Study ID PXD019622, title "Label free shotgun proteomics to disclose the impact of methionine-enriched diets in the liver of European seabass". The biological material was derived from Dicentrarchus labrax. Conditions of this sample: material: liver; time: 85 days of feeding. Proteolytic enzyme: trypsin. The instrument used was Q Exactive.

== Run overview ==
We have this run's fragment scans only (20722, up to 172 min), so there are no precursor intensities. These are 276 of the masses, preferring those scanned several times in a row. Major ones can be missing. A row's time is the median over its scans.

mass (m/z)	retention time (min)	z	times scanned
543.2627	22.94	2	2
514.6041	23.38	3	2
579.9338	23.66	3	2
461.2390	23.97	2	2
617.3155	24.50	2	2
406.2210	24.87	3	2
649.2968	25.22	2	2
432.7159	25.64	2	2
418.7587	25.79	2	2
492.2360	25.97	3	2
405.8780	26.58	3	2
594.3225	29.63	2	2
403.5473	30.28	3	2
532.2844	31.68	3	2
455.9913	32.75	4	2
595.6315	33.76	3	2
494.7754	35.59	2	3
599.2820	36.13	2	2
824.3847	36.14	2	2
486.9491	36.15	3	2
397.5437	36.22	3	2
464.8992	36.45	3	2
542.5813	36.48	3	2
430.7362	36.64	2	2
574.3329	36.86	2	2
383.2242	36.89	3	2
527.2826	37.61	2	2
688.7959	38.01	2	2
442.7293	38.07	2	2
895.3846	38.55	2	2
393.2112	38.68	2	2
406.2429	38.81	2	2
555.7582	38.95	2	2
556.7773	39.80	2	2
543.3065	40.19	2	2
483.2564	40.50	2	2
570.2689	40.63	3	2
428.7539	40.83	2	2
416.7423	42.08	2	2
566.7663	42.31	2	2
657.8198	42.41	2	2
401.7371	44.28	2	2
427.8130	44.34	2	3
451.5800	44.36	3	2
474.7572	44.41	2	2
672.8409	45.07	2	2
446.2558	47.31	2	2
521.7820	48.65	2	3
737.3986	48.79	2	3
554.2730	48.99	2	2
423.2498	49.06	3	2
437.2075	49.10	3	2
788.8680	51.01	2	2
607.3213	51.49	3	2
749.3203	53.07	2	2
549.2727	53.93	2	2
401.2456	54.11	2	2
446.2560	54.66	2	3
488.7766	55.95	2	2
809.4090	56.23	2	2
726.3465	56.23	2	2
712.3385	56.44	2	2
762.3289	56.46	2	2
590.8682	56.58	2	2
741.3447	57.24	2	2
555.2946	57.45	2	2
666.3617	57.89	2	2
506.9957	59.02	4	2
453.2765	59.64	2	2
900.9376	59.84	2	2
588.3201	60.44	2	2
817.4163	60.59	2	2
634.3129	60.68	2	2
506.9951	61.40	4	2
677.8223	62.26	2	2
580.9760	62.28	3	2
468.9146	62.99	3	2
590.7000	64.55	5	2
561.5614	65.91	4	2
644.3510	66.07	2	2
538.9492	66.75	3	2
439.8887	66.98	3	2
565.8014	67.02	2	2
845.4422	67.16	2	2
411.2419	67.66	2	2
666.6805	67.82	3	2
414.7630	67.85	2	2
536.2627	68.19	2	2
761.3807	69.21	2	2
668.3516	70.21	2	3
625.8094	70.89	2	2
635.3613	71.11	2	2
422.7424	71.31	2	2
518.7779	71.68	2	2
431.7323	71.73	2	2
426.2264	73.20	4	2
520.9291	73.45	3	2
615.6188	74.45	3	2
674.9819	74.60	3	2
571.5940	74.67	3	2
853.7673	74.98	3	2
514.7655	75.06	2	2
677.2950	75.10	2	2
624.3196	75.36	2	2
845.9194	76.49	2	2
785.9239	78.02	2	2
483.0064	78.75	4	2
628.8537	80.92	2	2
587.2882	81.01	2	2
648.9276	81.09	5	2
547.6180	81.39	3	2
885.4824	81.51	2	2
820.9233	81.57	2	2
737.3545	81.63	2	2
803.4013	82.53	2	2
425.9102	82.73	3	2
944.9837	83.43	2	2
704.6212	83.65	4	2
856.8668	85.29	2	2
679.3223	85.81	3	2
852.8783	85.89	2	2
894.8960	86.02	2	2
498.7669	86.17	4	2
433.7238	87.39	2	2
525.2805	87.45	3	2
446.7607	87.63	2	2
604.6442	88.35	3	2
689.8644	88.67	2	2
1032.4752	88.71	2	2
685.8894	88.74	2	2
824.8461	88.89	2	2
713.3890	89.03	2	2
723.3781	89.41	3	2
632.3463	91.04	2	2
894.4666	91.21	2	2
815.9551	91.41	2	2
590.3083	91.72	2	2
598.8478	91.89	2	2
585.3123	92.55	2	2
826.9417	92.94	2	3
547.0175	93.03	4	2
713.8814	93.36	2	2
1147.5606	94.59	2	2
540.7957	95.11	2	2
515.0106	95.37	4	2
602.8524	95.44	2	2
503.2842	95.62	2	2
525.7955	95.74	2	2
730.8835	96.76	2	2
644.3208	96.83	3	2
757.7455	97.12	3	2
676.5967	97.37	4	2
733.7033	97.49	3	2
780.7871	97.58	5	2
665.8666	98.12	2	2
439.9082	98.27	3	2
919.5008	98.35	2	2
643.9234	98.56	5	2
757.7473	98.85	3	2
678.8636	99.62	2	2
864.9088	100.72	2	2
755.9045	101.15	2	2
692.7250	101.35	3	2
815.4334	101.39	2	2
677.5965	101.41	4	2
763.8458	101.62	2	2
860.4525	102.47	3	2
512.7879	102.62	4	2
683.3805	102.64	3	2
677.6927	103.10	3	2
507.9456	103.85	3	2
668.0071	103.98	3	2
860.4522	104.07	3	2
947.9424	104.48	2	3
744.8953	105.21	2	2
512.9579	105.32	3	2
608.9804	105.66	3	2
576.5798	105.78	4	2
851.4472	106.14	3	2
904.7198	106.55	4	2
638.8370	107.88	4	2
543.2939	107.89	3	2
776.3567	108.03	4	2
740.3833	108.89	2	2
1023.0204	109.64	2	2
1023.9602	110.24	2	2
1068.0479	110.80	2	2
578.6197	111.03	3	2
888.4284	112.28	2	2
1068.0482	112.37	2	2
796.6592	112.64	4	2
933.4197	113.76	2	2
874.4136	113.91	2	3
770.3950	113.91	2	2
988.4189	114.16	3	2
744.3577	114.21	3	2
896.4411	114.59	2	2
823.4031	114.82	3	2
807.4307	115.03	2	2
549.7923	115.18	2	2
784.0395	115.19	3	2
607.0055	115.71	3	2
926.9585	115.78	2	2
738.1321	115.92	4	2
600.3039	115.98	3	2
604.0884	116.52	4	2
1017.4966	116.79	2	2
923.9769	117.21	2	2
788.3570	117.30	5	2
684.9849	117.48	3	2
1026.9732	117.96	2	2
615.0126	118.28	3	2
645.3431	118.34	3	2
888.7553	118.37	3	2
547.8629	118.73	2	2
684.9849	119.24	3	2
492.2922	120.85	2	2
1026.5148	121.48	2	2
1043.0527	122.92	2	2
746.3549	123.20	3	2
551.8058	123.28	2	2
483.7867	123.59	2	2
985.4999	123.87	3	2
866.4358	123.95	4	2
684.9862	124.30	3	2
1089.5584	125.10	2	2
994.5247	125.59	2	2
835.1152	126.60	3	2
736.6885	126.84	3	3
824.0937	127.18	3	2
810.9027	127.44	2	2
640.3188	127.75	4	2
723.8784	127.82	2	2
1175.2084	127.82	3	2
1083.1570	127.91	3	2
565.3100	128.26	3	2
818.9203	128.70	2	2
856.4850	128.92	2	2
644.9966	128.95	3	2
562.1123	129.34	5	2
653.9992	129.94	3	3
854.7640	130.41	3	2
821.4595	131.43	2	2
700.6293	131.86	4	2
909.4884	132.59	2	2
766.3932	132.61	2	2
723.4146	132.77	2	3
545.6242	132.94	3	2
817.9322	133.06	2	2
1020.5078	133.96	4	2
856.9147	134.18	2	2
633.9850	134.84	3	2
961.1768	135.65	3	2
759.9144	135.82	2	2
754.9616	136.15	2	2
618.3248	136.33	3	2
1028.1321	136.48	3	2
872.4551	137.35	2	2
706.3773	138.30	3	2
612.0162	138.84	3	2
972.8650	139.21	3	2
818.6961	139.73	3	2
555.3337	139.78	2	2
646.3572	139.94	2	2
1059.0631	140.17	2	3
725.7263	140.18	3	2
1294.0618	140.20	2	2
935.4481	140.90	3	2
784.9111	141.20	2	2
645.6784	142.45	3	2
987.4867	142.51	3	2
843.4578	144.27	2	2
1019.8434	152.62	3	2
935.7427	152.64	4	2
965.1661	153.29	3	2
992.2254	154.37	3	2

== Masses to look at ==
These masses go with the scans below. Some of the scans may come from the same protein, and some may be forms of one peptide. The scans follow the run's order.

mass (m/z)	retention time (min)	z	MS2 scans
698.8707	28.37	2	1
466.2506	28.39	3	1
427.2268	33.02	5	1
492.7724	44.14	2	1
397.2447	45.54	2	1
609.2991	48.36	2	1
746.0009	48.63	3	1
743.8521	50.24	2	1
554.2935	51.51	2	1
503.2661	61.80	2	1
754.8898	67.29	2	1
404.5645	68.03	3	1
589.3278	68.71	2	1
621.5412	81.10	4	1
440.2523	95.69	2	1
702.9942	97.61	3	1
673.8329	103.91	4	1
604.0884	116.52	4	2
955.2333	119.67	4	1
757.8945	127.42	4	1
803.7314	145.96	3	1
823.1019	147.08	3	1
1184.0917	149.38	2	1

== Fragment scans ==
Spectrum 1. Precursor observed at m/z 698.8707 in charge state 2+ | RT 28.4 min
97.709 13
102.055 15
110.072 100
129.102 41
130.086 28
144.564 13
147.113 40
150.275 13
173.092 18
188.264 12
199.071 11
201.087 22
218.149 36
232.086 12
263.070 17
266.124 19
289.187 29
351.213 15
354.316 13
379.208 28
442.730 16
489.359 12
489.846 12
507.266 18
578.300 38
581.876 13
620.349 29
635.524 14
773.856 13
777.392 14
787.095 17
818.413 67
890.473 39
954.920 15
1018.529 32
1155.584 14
Peak identities: 147.11: y1 +K | 218.15: y2 +A | 289.19: y3 +A | 777.39: y7 | 890.47: y8 +L | 1018.53: y9 +Q | 1155.58: y10 +H | 578.30: y10²⁺ | 379.21: b4 | 507.27: b5 +Q | 620.35: b6 +L | 129.10: y1-H2O | 130.09: y1-NH3 | 351.21: a4 | 266.12: HQ internal | 110.07: imm H
Suggested sequence: AAVHQLC[Carbamidomethyl]QSLAAK - 99%
From: Dihydropteridine reductase (A0A8C4FEM5)

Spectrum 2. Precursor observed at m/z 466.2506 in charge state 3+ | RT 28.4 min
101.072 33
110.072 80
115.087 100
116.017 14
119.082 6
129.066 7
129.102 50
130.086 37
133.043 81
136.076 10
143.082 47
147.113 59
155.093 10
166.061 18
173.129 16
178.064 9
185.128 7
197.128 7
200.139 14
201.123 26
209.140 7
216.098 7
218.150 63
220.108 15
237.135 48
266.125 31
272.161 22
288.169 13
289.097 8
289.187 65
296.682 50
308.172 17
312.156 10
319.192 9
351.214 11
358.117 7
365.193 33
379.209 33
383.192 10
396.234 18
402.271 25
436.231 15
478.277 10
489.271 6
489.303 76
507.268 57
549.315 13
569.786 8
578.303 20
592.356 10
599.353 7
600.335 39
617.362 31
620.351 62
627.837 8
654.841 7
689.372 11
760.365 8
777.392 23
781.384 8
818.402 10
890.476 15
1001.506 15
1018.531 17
Same neutral mass as scan 1, in a different charge state and at about the same time. Shared peaks include that scan's b6, y1, y2, y3, y7, y8, y9 and y10²⁺.
Peak identities: 147.11: y1 +K | 218.15: y2 +A | 289.19: y3 +A | 402.27: y4 +L | 489.30: y5 +S | 617.36: y6 +Q | 777.39: y7 +C[Carbamidomethyl] | 890.48: y8 +L | 1018.53: y9 +Q | 578.30: y10²⁺ +H | 627.84: y11²⁺ +V | 143.08: b2 +AA | 379.21: b4 +VH | 507.27: b5 +Q | 620.35: b6 +L | 129.10: y1-H2O | 130.09: y1-NH3 | 200.14: y2-H2O | 201.12: y2-NH3 | 272.16: y3-NH3 | 599.35: y6-H2O | 600.34: y6-NH3 | 760.37: y7-NH3 | 1001.51: y9-NH3 | 569.79: y10-NH3²⁺ | 654.84: y12-NH3²⁺ | 115.09: a2 | 351.21: a4 | 592.36: a6 | 185.13: LA internal | 209.14: VH-CO internal | 216.10: QS internal | 237.14: VH internal | 266.13: HQ internal | 289.10: C[Carbamidomethyl]Q internal | 308.17: AVH internal | 365.19: VHQ internal | 436.23: AVHQ internal | 478.28: VHQL internal | 101.07: imm Q | 110.07: imm H | 133.04: imm C(cam)
Suggested sequence: AAVHQLC[Carbamidomethyl]QSLAAK - 99%
From: Dihydropteridine reductase (A0A8C4FEM5)

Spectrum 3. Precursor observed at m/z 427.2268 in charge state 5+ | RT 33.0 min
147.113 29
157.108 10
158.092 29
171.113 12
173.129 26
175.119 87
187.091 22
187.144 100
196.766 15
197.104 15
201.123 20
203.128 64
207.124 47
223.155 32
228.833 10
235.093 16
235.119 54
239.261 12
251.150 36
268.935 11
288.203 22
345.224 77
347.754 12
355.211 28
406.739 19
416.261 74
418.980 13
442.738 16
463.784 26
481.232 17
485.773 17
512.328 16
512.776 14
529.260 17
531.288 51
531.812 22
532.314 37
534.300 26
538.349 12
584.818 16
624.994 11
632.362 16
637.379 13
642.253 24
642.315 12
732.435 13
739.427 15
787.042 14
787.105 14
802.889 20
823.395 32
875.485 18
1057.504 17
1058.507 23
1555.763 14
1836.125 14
Peak identities: 175.12: y1 +R | 288.20: y2 +L | 345.22: y3 +G | 416.26: y4 +A | 531.29: y5 +D | 823.40: y7 +YE | 1057.50: y9 +PH | 529.26: y9²⁺ | 201.12: b2 +LS | 157.11: y1-H2O | 158.09: y1-NH3 | 642.32: y6-H2O | 173.13: a2 | 642.25: PHYED internal
Suggested sequence: LSTGRPIVNHPHYEDAGLR - 90%
From: Dpy-19-like 1, like (H. sapiens) (dpy19l1l, A0A8P4G7L2)

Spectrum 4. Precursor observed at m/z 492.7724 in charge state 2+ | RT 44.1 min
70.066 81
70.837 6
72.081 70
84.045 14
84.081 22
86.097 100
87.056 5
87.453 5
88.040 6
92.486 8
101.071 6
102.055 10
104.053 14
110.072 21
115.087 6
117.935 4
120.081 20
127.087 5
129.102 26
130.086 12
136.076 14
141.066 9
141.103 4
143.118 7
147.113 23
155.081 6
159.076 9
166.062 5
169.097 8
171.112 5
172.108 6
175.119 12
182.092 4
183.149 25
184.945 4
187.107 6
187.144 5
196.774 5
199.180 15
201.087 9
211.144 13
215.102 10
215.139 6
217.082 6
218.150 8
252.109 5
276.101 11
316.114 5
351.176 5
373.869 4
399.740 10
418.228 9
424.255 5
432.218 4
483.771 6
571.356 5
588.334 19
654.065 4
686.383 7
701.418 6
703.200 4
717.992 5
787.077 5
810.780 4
Peak identities: 147.11: y1 +K | 418.23: y4 +AAE | 588.33: y6 +AV | 701.42: y7 +L | 399.74: y8²⁺ +P | 129.10: y1-H2O | 130.09: y1-NH3 | 159.08: a2 | 483.77: p-H2O²⁺ | 143.12: AV-CO internal | 171.11: AV internal | 183.15: PL-CO internal | 201.09: AE internal | 211.14: PL internal | 70.07: imm P | 72.08: imm V | 84.05: imm E-H2O | 84.08: imm K-NH3 | 86.10: imm L/I | 88.04: imm D | 102.06: imm E
Suggested sequence: ADPLAVAAEK - 85%
From: formyltetrahydrofolate dehydrogenase (aldh1l2, A0A8P4KPP6)

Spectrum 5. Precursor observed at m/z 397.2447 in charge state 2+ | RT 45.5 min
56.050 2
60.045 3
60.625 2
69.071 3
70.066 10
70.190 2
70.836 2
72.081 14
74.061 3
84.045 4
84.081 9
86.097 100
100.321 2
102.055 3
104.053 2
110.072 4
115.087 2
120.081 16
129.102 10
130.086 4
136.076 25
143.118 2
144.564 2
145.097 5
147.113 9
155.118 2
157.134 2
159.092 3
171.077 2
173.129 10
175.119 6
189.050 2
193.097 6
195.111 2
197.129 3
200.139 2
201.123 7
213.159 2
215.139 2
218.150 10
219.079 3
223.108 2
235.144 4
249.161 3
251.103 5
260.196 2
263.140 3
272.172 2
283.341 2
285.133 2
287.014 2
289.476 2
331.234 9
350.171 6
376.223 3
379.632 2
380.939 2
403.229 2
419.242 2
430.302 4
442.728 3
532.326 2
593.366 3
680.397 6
Peak identities: 147.11: y1 +K | 218.15: y2 +A | 331.23: y3 +L | 430.30: y4 +V | 593.37: y5 +Y | 680.40: y6 +S | 201.12: b2 +LS | 129.10: y1-H2O | 130.09: y1-NH3 | 200.14: y2-H2O | 173.13: a2 | 213.16: VL internal | 223.11: SY-CO internal | 235.14: YV-CO internal | 251.10: SY internal | 263.14: YV internal | 350.17: SYV internal | 376.22: YVL internal | 60.05: imm S | 72.08: imm V | 84.08: imm K-NH3 | 86.10: imm L/I | 136.08: imm Y
Suggested sequence: LSYVLAK - 99%
From: asparaginase (aspg, A0A8C4E4Y2)

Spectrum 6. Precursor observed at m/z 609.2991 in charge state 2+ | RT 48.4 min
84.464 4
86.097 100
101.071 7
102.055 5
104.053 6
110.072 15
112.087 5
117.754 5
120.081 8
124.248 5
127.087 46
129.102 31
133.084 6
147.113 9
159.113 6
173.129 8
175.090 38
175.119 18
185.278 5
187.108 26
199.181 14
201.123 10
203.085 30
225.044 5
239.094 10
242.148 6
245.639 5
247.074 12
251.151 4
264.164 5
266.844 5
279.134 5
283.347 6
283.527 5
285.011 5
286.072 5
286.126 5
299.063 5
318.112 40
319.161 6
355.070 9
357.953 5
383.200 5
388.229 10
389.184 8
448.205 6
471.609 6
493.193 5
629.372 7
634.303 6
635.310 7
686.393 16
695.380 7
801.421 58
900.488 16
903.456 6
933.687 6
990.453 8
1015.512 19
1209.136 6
Peak identities: 175.12: y1 +R | 388.23: y4 +AAA | 629.37: y6 +LQ | 686.39: y7 +G | 801.42: y8 +N[Deamidated] | 900.49: y9 +V | 1015.51: y10 +D | 203.09: b2 +AM | 318.11: b3 +D | 175.09: a2 | 242.15: LQ internal | 247.07: MD internal | 86.10: imm L/I | 101.07: imm Q | 104.05: imm M | 112.09: imm R-NH3
Suggested sequence: AMDVN[Deamidated]GLQAAAR - 99%
From: Vacuolar proton pump subunit B (atp6v1ba, A0A8C4F1U3)

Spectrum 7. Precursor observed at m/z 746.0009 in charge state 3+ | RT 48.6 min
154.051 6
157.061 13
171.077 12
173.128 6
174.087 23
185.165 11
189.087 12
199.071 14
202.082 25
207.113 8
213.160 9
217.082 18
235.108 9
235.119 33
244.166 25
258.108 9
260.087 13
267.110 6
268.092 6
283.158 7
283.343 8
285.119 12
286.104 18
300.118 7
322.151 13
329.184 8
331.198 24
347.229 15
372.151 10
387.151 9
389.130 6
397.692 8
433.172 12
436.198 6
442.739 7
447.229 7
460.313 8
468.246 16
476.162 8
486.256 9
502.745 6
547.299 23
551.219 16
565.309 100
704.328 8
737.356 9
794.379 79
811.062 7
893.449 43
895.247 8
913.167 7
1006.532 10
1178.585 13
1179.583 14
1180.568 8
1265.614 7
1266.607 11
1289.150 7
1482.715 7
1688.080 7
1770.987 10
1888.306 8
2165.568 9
Peak identities: 244.17: y2 +PK | 331.20: y3 +S | 565.31: y5 +PH | 283.16: y5²⁺ | 737.36: y7 +GD | 794.38: y8 +G | 397.69: y8²⁺ | 893.45: y9 +V | 447.23: y9²⁺ | 1006.53: y10 +L | 1178.59: y12 +GD | 1265.61: y13 +S | 202.08: b2 +NS | 547.30: y5-H2O | 285.12: b3-H2O | 286.10: b3-NH3 | 372.15: b4-H2O | 174.09: a2 | 171.08: ST-H2O internal | 185.17: LV-CO internal | 189.09: ST internal | 199.07: SE-H2O internal | 207.11: SF-CO internal | 213.16: LV internal | 217.08: SE internal | 235.11: SF internal | 235.12: PH internal | 260.09: SGD internal | 322.15: PHS internal | 389.13: ESGD internal | 1179.58: y12 M+1 | 1266.61: y13 M+1
Suggested sequence: NSTSESFSESGDLVGGDPHSPK at M+2 - 90%
From: Programmed cell death protein 4 (pdcd4a, A0A8C4ED26)

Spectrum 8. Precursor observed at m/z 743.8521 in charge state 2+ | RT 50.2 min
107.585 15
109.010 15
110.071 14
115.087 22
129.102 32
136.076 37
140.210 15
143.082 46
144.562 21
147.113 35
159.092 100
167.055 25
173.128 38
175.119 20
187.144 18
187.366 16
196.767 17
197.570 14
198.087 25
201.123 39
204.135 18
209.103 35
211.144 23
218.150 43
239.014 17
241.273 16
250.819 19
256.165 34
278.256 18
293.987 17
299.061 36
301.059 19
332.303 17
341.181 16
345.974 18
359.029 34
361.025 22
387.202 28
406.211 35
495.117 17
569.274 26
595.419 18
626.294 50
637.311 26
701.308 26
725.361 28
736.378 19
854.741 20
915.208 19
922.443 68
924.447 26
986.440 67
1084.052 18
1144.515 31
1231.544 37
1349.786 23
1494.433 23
Peak identities: 147.11: y1 +K | 218.15: y2 +A | 406.21: y4 +GM | 569.27: y5 +Y | 626.29: y6 +G | 725.36: y7 +V | 986.44: y10 +GGM[Oxidation] | 1144.52: y12 +GT | 1231.54: y13 +S | 143.08: b2 +AA | 256.17: b3 +L | 129.10: y1-H2O | 201.12: y2-NH3 | 922.44: y10-CH4SO | 115.09: a2 | 136.08: imm Y
Suggested sequence: AALSGTGGM[Oxidation]VGYGMAK - 99%
From: Dihydropteridine reductase (A0A8C4FEM5)

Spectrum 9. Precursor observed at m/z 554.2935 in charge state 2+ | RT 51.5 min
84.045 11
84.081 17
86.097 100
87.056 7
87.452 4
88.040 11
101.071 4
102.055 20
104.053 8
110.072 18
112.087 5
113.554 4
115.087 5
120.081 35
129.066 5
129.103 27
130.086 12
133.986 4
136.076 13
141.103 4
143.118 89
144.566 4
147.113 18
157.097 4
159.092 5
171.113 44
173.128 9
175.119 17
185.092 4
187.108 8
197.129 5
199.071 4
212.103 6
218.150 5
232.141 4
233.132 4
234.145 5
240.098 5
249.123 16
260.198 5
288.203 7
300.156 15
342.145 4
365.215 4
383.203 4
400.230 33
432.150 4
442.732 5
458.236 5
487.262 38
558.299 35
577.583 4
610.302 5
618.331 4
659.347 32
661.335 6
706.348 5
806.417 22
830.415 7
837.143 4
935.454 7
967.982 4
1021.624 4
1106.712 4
Peak identities: 175.12: y1 +R | 232.14: y2 +G | 400.23: y4 +PA | 487.26: y5 +S | 558.30: y6 +A | 659.35: y7 +T | 806.42: y8 +F | 935.45: y9 +E | 171.11: b2 +GI | 300.16: b3 +E | 383.20: y4-NH3 | 143.12: a2 | 101.07: AG-CO internal | 129.07: AG internal | 157.10: SP-CO internal | 185.09: SP internal | 249.12: FT internal | 84.05: imm E-H2O | 86.10: imm L/I | 102.06: imm E | 112.09: imm R-NH3 | 120.08: imm F
Suggested sequence: GIEFTASPAGR at M+2 - 90%
From: asparaginase (aspg, A0A8C4E4Y2)

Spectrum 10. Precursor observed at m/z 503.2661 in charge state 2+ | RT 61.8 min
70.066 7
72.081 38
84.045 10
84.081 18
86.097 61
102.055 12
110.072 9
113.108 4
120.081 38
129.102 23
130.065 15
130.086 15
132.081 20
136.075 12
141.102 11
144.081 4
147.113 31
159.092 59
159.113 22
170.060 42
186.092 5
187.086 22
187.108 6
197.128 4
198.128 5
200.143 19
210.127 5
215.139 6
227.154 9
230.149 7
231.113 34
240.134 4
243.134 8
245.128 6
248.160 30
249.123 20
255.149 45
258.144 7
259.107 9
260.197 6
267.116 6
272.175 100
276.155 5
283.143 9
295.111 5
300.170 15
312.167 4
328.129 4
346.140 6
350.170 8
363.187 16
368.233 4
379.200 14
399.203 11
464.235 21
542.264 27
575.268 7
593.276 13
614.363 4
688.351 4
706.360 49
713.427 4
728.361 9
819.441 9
Peak identities: 147.11: y1 +K | 276.16: y2 +E | 363.19: y3 +S | 464.24: y4 +T | 593.28: y5 +E | 706.36: y6 +L | 819.44: y7 +I | 300.17: b2 +WI | 129.10: y1-H2O | 130.09: y1-NH3 | 258.14: y2-H2O | 575.27: y5-H2O | 688.35: y6-H2O | 272.18: a2 | 84.05: imm E-H2O | 84.08: imm K-NH3 | 86.10: imm L/I | 102.06: imm E | 159.09: imm W
Suggested sequence: WILETSEK - 99%
From: Cellular retinoic acid-binding protein 1 (A0A8C4E8R6)

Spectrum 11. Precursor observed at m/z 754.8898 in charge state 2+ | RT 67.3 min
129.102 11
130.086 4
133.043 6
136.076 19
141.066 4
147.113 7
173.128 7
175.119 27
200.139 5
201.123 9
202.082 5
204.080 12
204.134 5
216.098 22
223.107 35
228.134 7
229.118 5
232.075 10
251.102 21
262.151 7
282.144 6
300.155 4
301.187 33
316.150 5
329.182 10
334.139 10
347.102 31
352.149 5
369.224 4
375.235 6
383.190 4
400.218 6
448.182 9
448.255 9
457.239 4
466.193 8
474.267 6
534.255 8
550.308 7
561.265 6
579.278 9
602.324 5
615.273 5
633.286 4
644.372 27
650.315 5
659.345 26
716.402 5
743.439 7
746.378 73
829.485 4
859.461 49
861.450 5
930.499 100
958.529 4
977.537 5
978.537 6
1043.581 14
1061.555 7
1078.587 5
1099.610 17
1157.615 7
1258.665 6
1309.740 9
Peak identities: 175.12: y1 +R | 474.27: y4 +AID | 602.32: y5 +Q | 659.35: y6 +G | 746.38: y7 +S | 859.46: y8 +I | 930.50: y9 +A | 1043.58: y10 +I | 1157.62: y11 +N | 1258.67: y12 +T | 251.10: b2 +SY | 352.15: b3 +T | 466.19: b4 +N | 579.28: b5 +I | 650.32: b6 +A | 457.24: y4-NH3 | 334.14: b3-H2O | 448.18: b4-H2O | 561.27: b5-H2O | 633.29: b6-NH3 | 223.11: a2 | 173.13: IS-CO internal | 200.14: NI-CO internal | 201.12: IS internal | 216.10: TN internal | 228.13: NI internal | 229.12: ID internal | 300.16: AID internal | 329.18: TNI internal | 400.22: TNIA internal | 136.08: imm Y
Suggested sequence: SYTNIAISGQAIDR - 99%
From: Carnitine O-acetyltransferase a (A0A8C4F0H7)
Probably mixed in: SGGM[Oxidation]SNELNNIISR, 2+, precursor 754.36. Ions: 202.08: b3 | 262.15: y2 | 375.24: y3 | 716.40: y6 | 829.49: y7 | 958.53: y8

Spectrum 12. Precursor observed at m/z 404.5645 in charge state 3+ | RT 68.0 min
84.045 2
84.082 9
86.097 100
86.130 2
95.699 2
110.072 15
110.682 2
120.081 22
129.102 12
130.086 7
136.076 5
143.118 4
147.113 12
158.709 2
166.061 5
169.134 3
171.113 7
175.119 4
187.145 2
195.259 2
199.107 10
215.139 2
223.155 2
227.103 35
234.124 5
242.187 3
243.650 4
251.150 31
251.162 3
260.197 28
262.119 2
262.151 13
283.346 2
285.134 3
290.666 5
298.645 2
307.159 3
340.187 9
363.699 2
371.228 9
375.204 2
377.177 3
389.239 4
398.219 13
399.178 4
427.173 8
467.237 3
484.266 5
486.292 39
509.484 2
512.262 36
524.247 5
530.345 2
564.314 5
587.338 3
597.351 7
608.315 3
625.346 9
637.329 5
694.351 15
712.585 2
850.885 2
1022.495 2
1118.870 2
Peak identities: 147.11: y1 +K | 260.20: y2 +I | 389.24: y3 +E | 486.29: y4 +P | 243.65: y4²⁺ | 587.34: y5 +T | 251.15: b2 +LH | 398.22: b3 +F | 512.26: b4 +N | 625.35: b5 +I | 363.70: b6²⁺ +T | 129.10: y1-H2O | 130.09: y1-NH3 | 242.19: y2-H2O | 371.23: y3-H2O | 608.32: b5-NH3 | 223.16: a2 | 484.27: a4 | 597.35: a5 | 171.11: TP-CO internal | 187.15: IT-CO internal | 199.11: TP internal | 215.14: IT internal | 227.10: PE internal | 234.12: FN-CO internal | 262.12: FN internal | 285.13: HF internal | 340.19: PEI internal | 375.20: FNI internal | 399.18: HFN internal | 84.05: imm E-H2O | 84.08: imm K-NH3 | 86.10: imm L/I | 110.07: imm H | 120.08: imm F
Suggested sequence: LHFNITPEIK - 99%
From: Carnitine O-acetyltransferase a (A0A8C4F0H7)

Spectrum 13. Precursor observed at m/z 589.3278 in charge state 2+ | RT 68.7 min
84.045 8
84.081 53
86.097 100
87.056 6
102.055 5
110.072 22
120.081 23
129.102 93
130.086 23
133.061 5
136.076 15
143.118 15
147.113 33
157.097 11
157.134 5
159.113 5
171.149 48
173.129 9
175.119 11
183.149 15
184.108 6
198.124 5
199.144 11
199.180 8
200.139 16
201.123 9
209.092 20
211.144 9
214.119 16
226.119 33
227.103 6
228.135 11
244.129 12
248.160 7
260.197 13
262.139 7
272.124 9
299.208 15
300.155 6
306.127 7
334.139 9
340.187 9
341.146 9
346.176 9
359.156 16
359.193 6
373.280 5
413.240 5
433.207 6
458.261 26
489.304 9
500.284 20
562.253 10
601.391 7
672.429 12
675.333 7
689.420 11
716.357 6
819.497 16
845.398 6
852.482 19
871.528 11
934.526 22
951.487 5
Peak identities: 147.11: y1 +K | 260.20: y2 +I | 373.28: y3 +I | 601.39: y5 +VE | 672.43: y6 +A | 819.50: y7 +F | 934.53: y8 +D | 244.13: b2 +DK | 359.16: b3 +D | 129.10: y1-H2O | 130.09: y1-NH3 | 226.12: b2-H2O | 227.10: b2-NH3 | 341.15: b3-H2O | 300.16: AVE internal | 334.14: DFA internal | 413.24: AVEI internal | 433.21: DFAV internal | 84.05: imm E-H2O | 84.08: imm K-NH3 | 86.10: imm L/I | 102.06: imm E | 120.08: imm F
Suggested sequence: DKDFAVEIIK - 85%; else DKDFAIEVIK - 10%
From: inorganic diphosphatase (ppa2, A0A8C4EEG3)
Probably mixed in: VGGIYTVIQTK, 2+, precursor 589.84. Ions: 157.10: b2 | 214.12: b3 | 248.16: y2 | 489.30: y4 | 689.42: y6 | 852.48: y7

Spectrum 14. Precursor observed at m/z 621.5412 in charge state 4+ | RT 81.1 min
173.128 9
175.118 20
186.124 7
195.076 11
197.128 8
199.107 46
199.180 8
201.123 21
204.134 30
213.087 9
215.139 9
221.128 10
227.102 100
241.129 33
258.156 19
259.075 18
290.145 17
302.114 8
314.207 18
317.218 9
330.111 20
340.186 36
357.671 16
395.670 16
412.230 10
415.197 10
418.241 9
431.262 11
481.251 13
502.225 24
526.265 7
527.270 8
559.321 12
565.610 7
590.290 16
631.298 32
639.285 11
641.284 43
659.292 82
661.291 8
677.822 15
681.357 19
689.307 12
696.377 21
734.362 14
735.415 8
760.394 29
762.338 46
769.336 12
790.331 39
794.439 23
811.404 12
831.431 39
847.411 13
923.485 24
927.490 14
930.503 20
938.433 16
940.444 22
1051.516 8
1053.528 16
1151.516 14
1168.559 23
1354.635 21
Peak identities: 204.13: y2 +GK | 317.22: y3 +I | 431.26: y4 +N | 559.32: y5 +Q | 696.38: y6 +H | 811.40: y7 +D | 940.44: y8 +E | 1053.53: y9 +I | 527.27: y9²⁺ | 1168.56: y10 +D | 1354.64: y11 +W | 677.82: y11²⁺ | 734.36: y12²⁺ +I | 847.41: y14²⁺ +PE | 258.16: b2 +TR | 412.23: b4 +PG | 659.29: b6 +C[Carbamidomethyl]S | 790.33: b7 +M | 395.67: b7²⁺ | 186.12: y2-H2O | 241.13: b2-NH3 | 641.28: b6-H2O | 631.30: a6 | 762.34: a7 | 199.11: PE-CO internal | 227.10: PE internal | 302.11: WD internal | 340.19: PEI internal | 415.20: IWD internal | 526.27: PEIW internal
Suggested sequence: TRPGC[Carbamidomethyl]SMPEIWDIEDHQNIGK - 99%
From: Dpy-19-like 1, like (H. sapiens) (dpy19l1l, A0A8P4G7L2)

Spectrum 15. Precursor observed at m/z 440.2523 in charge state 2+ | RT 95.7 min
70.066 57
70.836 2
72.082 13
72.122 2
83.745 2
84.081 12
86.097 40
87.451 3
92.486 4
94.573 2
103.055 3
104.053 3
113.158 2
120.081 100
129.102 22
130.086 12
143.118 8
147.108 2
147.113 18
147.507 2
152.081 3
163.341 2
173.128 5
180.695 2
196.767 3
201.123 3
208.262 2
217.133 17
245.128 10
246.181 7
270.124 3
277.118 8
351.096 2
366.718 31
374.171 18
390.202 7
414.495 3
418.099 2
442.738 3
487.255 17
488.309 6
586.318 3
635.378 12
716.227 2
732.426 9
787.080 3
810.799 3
Peak identities: 147.11: y1 +K | 246.18: y2 +V | 488.31: y4 +EL | 635.38: y5 +F | 732.43: y6 +P | 366.72: y6²⁺ | 245.13: b2 +FP | 129.10: y1-H2O | 130.09: y1-NH3 | 217.13: a2 | 277.12: FE internal | 374.17: PFE internal | 390.20: FEL internal | 487.26: PFEL internal | 70.07: imm P | 72.08: imm V | 84.08: imm K-NH3 | 86.10: imm L/I | 120.08: imm F
Suggested sequence: FPFELVK - 75%
From: Dynamin-2 (dnm2a, A0A8C4EHF6), if the peptide is right

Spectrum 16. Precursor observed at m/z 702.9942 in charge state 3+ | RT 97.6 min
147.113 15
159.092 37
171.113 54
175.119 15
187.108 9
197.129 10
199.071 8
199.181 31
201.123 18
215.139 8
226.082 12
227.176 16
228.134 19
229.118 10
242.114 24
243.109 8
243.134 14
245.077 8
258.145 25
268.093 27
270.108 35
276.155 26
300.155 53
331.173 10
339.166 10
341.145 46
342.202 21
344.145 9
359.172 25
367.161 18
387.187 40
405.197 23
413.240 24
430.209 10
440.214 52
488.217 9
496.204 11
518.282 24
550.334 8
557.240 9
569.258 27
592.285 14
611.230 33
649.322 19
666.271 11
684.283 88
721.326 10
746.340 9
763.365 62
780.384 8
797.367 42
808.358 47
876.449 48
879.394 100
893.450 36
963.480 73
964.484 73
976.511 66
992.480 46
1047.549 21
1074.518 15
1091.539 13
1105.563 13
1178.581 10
Peak identities: nothing assigned
Suggested sequence: no reliable match

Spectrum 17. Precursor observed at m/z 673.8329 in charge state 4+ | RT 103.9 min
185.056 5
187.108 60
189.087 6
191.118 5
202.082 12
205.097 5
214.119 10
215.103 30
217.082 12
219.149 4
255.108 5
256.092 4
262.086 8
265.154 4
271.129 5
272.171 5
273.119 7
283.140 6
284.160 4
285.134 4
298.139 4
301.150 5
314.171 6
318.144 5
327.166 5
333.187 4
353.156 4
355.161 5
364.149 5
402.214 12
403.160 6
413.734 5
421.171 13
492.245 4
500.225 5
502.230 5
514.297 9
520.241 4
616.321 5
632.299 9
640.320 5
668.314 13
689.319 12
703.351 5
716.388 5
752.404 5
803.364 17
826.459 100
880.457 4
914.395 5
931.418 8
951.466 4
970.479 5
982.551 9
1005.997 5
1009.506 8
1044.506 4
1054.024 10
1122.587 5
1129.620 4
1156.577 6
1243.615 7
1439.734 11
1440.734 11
Peak identities: 265.15: y2 +FV | 402.21: y3 +H | 716.39: y5 +KW | 1156.58: y9 | 1243.62: y10 +S | 1439.73: y12 +PV | 1054.02: y19²⁺ | 215.10: b2 +DV | 314.17: b3 +V | 1044.51: b21-NH3²⁺ | 187.11: a2 | 255.11: NSA-H2O internal | 273.12: NSA internal | 283.14: VNS-H2O internal | 284.16: PVS internal | 301.15: VNS internal | 327.17: SAPA internal | 353.16: GSAH internal | 1440.73: y12 M+1
Suggested sequence: DVVNSAPAFGSAHPVSPEVDKWHFV - 90%
From: inorganic diphosphatase (ppa2, A0A8C4EEG3)

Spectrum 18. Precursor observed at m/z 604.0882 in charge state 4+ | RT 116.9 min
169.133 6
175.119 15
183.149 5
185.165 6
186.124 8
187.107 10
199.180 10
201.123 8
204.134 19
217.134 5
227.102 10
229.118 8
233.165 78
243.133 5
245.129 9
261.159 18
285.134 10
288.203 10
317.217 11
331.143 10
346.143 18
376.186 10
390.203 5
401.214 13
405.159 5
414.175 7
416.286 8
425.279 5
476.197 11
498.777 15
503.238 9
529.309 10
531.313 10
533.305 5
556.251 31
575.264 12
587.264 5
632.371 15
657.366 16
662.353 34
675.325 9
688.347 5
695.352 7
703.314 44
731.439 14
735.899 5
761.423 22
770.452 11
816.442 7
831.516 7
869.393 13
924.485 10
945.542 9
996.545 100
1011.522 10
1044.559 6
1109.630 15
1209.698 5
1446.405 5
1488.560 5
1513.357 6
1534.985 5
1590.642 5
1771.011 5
Peak identities: 175.12: y1 +R | 401.21: y3 +PE | 529.31: y4 +K | 657.37: y5 +Q | 770.45: y6 +I | 996.55: y8 +PE | 498.78: y8²⁺ | 1109.63: y9 +L | 261.16: b2 +FL | 390.20: b3 +E | 233.17: a2 | 331.14: C[Carbamidomethyl]AV internal | 405.16: PFC[Carbamidomethyl] internal | 476.20: PFC[Carbamidomethyl]A internal | 575.26: PFC[Carbamidomethyl]AV internal | 688.35: PFC[Carbamidomethyl]AVL internal
Suggested sequence: FLEVIKPFC[Carbamidomethyl]AVLPEIQKPER - 90%
From: Protein transport protein SEC61 subunit alpha (SEC61AL1, E6ZFV4)

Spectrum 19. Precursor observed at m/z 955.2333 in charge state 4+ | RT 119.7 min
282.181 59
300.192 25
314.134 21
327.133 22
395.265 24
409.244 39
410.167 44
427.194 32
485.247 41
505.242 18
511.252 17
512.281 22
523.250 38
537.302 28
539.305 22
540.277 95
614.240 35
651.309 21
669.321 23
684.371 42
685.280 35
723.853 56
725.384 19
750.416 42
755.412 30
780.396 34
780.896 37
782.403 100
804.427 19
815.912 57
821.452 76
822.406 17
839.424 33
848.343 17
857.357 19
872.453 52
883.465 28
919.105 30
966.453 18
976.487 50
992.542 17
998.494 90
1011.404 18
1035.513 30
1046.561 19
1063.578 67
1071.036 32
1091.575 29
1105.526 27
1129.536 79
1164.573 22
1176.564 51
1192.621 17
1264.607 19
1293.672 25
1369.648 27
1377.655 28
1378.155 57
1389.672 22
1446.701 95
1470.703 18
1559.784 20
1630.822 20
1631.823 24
Peak identities: nothing assigned
Suggested sequence: unknown
A peptide near this m/z would explain some peaks: LVSLSEQNLVDC[Carbamidomethyl]SRPEGNEGC[Carbamidomethyl]NGGLMDQAFQYVK, 4+, precursor 954.44. Ions: 300.19: b3 | 409.24: y3 | 537.30: y4 | 684.37: y5 | 755.41: y6 | 883.47: y7 | 998.49: y8 | 1129.54: y9 | 1470.70: y13

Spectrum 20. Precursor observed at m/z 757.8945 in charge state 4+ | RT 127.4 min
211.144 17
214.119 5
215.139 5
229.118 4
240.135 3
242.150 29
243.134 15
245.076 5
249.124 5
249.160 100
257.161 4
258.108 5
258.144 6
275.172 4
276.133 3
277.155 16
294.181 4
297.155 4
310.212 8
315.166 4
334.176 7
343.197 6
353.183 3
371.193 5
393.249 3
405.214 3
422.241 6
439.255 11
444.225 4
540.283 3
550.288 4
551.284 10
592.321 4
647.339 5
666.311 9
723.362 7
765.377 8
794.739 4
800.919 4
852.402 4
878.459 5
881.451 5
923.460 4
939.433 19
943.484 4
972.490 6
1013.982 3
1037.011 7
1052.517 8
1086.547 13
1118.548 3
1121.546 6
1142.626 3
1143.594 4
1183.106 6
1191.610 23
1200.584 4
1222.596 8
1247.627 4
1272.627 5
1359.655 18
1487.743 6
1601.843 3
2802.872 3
Peak identities: 275.17: y2 +QK | 422.24: y3 +F | 551.28: y4 +E | 666.31: y5 +D | 765.38: y6 +V | 878.46: y7 +L | 1121.55: y9 +NE | 1222.60: y10 +T | 1359.66: y11 +H | 1487.74: y12 +K | 800.92: y13²⁺ +L | 972.49: y16²⁺ +VDE | 1037.01: y17²⁺ +E | 1086.55: y18²⁺ +V | 1191.61: y20²⁺ +PI | 794.74: y20³⁺ | 277.16: b2 +YI | 334.18: b3 +G | 405.21: b4 +A | 647.34: b6 +LE | 257.16: y2-H2O | 258.14: y2-NH3 | 1183.11: y20-NH3²⁺ | 1247.63: y21-NH3²⁺ | 249.16: a2 | 211.14: PI internal | 215.14: LE-CO internal | 229.12: VE internal | 242.15: IGA internal | 243.13: LE internal | 245.08: DE internal | 276.13: FQ internal | 310.21: PIV internal | 371.19: GALE internal | 439.26: EPIV internal
Suggested sequence: YIGALEPIVEVDELKHTNELVDEFQK - 99%
From: Carnitine O-acetyltransferase a (A0A8C4F0H7)

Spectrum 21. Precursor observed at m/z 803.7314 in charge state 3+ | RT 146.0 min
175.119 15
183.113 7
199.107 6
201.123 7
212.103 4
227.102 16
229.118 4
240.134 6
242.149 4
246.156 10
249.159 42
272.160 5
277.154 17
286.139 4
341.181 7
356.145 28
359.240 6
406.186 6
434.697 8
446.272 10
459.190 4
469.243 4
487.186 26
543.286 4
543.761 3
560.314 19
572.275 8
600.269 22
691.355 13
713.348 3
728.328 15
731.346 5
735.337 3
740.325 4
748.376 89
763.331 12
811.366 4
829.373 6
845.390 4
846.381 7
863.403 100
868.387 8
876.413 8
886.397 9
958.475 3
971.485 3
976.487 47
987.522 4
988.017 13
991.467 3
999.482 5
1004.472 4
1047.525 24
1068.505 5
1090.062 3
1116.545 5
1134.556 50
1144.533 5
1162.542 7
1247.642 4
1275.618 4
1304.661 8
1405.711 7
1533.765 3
Peak identities: 175.12: y1 +R | 246.16: y2 +A | 359.24: y3 +I | 446.27: y4 +S | 560.31: y5 +N | 691.36: y6 +M | 748.38: y7 +G | 863.40: y8 +D | 976.49: y9 +I | 1047.53: y10 +A | 1134.56: y11 +S | 1247.64: y12 +I | 1304.66: y13 +G | 1405.71: y14 +T | 1533.77: y15 +Q | 277.15: b2 +IY | 763.33: b6 | 876.41: b7 +I | 1004.47: b8 +Q | 1162.54: b10 +TG | 1275.62: b11 +I | 543.29: y5-NH3 | 731.35: y7-NH3 | 845.39: y8-H2O | 846.38: y8-NH3 | 958.48: y9-H2O | 1116.55: y11-H2O | 1144.53: b10-H2O | 249.16: a2 | 735.34: a6 | 183.11: IS-H2O internal | 199.11: PE-CO internal | 201.12: IS internal | 227.10: PE internal | 229.12: ID internal | 242.15: IQ internal | 272.16: TGI internal | 286.14: IDG internal | 356.15: PEE internal | 487.19: PEEM internal | 600.27: PEEMI internal | 728.33: PEEMIQ internal
Suggested sequence: IYPEEMIQTGISAIDGMNSIAR - 99%
From: Vacuolar proton pump subunit B (atp6v1ba, A0A8C4F1U3)

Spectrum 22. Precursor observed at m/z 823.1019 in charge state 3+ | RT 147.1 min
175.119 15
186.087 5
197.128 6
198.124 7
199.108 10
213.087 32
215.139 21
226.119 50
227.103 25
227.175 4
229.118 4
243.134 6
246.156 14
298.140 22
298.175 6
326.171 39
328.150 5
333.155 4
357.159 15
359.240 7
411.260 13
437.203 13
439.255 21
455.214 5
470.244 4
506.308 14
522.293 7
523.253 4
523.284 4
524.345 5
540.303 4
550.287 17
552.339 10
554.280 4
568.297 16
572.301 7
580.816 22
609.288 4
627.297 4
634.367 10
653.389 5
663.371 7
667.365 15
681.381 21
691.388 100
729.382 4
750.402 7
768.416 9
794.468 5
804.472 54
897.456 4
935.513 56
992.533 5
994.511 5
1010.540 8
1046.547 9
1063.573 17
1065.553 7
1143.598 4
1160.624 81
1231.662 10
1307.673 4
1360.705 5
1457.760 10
Peak identities: 175.12: y1 +R | 246.16: y2 +A | 359.24: y3 +I | 506.31: y4 +F | 634.37: y5 +Q | 691.39: y6 +G | 804.47: y7 +L | 935.51: y8 +M | 1063.57: y9 +Q | 1160.62: y10 +P | 580.82: y10²⁺ | 1231.66: y11 +A | 1360.71: y12 +E | 1457.76: y13 +P | 729.38: y13²⁺ | 243.13: b2 +EL | 455.21: b4 +PD | 568.30: b5 +L | 681.38: b6 +I | 794.47: b7 +L | 1010.54: b9 +DT | 1307.67: b12 +PEA | 1046.55: y9-NH3 | 1143.60: y10-NH3 | 572.30: y10-NH3²⁺ | 437.20: b4-H2O | 550.29: b5-H2O | 663.37: b6-H2O | 992.53: b9-H2O | 215.14: a2 | 540.30: a5 | 653.39: a6 | 186.09: GQ internal | 198.12: PQ-CO internal | 199.11: TP internal | 213.09: PD internal | 226.12: PQ internal | 227.10: PE internal | 227.18: LI internal | 229.12: DL internal | 298.14: PEA internal | 326.17: LPD internal | 328.15: TPE internal | 333.16: GQF internal | 357.16: PQM internal | 439.26: LPDL internal | 470.24: PQML internal | 523.25: PEAPQ internal | 552.34: PDLIL internal | 667.37: PDLILD internal
Suggested sequence: ELPDLILDTPEAPQMLGQFIAR - 99%
From: Programmed cell death protein 4 (pdcd4a, A0A8C4ED26)

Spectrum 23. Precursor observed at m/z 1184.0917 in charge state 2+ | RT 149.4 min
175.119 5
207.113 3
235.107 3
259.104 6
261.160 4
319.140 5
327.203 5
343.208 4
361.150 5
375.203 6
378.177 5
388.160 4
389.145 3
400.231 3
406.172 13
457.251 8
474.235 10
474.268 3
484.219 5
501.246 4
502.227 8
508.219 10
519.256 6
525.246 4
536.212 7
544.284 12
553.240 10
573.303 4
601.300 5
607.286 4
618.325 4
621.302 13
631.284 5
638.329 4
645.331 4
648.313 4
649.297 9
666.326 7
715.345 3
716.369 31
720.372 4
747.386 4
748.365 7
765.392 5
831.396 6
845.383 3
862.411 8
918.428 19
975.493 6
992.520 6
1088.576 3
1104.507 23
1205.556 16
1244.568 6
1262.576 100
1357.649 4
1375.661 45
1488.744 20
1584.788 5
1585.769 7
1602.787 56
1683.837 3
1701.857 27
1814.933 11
Peak identities: 175.12: y1 +R | 343.21: y3 +PA | 400.23: y4 +G | 457.25: y5 +G | 544.28: y6 +S | 645.33: y7 +T | 716.37: y8 +A | 831.40: y9 +D | 918.43: y10 +S | 1104.51: y11 +W | 1205.56: y12 +T | 1262.58: y13 +G | 1375.66: y14 +L | 1488.74: y15 +L | 1602.79: y16 +N | 1701.86: y17 +V | 1814.93: y18 +L | 235.11: b2 +FS | 406.17: b4 +GN | 553.24: b5 +F | 666.33: b6 +L | 765.39: b7 +V | 992.52: b9 +NL | 1244.57: y13-H2O | 1357.65: y14-H2O | 1584.79: y16-H2O | 1585.77: y16-NH3 | 1683.84: y17-H2O | 388.16: b4-H2O | 389.15: b4-NH3 | 536.21: b5-NH3 | 648.31: b6-H2O | 649.30: b6-NH3 | 747.39: b7-H2O | 748.37: b7-NH3 | 862.41: b8-NH3 | 975.49: b9-NH3 | 1088.58: b10-NH3 | 207.11: a2 | 378.18: a4 | 525.25: a5 | 638.33: a6 | 259.10: SGN internal | 261.16: FL internal | 319.14: GNF internal | 327.20: LVN internal | 375.20: NFL internal | 474.27: NFLV internal
Suggested sequence: FSGNFLVNLLGTWSDATSGGPAR - 99%
From: Protein transport protein SEC61 subunit alpha (SEC61AL1, E6ZFV4)

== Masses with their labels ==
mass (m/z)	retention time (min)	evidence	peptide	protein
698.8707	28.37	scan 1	AAVHQLC[Carbamidomethyl]QSLAAK	Dihydropteridine reductase (A0A8C4FEM5)
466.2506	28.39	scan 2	AAVHQLC[Carbamidomethyl]QSLAAK	Dihydropteridine reductase (A0A8C4FEM5)
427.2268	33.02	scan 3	LSTGRPIVNHPHYEDAGLR	dpy19l1l
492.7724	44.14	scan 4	ADPLAVAAEK	aldh1l2
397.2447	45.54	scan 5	LSYVLAK	aspg
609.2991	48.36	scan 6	AMDVN[Deamidated]GLQAAAR	atp6v1ba
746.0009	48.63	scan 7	NSTSESFSESGDLVGGDPHSPK at M+2	pdcd4a
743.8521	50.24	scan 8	AALSGTGGM[Oxidation]VGYGMAK	Dihydropteridine reductase (A0A8C4FEM5)
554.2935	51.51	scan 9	GIEFTASPAGR at M+2	aspg
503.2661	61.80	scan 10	WILETSEK	Cellular retinoic acid-binding protein 1 (A0A8C4E8R6)
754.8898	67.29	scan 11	SYTNIAISGQAIDR	Carnitine O-acetyltransferase a (A0A8C4F0H7)
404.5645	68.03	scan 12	LHFNITPEIK	Carnitine O-acetyltransferase a (A0A8C4F0H7)
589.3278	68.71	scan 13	DKDFAVEIIK	ppa2
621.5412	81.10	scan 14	TRPGC[Carbamidomethyl]SMPEIWDIEDHQNIGK	dpy19l1l
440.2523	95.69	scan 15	FPFELVK (uncertain)	dnm2a, if the peptide is right
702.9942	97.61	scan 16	unknown	-
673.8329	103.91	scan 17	DVVNSAPAFGSAHPVSPEVDKWHFV	ppa2
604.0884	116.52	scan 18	FLEVIKPFC[Carbamidomethyl]AVLPEIQKPER	SEC61AL1
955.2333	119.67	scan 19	unknown	-
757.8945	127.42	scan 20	YIGALEPIVEVDELKHTNELVDEFQK	Carnitine O-acetyltransferase a (A0A8C4F0H7)
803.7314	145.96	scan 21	IYPEEMIQTGISAIDGMNSIAR	atp6v1ba
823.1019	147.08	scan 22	ELPDLILDTPEAPQMLGQFIAR	pdcd4a
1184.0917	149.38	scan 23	FSGNFLVNLLGTWSDATSGGPAR	SEC61AL1

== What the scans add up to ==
- Scans 1, 2 and 8: 2 peptides of Dihydropteridine reductase (A0A8C4FEM5). These scans cover residues 133-161 of its 237 residues.
- Scans 3 and 14: 2 peptides of Dpy-19-like 1, like (H. sapiens) (dpy19l1l, A0A8P4G7L2). These scans cover residues 618-636 and 677-697 of its 734 residues.
- Scans 5 and 9: 2 peptides of asparaginase (aspg, A0A8C4E4Y2). These scans cover residues 399-405 and 645-655 of its 655 residues.
- Scans 6 and 21: 2 peptides of Vacuolar proton pump subunit B (atp6v1ba, A0A8C4F1U3). These scans cover residues 9-20 and 155-176 of its 503 residues.
- Scans 7 and 22: 2 peptides of Programmed cell death protein 4 (pdcd4a, A0A8C4ED26). These scans cover residues 73-94 and 247-268 of its 467 residues.
- Scans 11, 12 and 20: 3 peptides of Carnitine O-acetyltransferase a (A0A8C4F0H7). These scans cover residues 54-79, 385-394 and 516-529 of its 637 residues.
- Scans 13 and 17: 2 peptides of inorganic diphosphatase (ppa2, A0A8C4EEG3). These scans cover residues 273-282 and 322-346 of its 346 residues.
- Scans 18 and 23: 2 peptides of Protein transport protein SEC61 subunit alpha (SEC61AL1, E6ZFV4). These scans cover residues 39-58 and 346-368 of its 510 residues.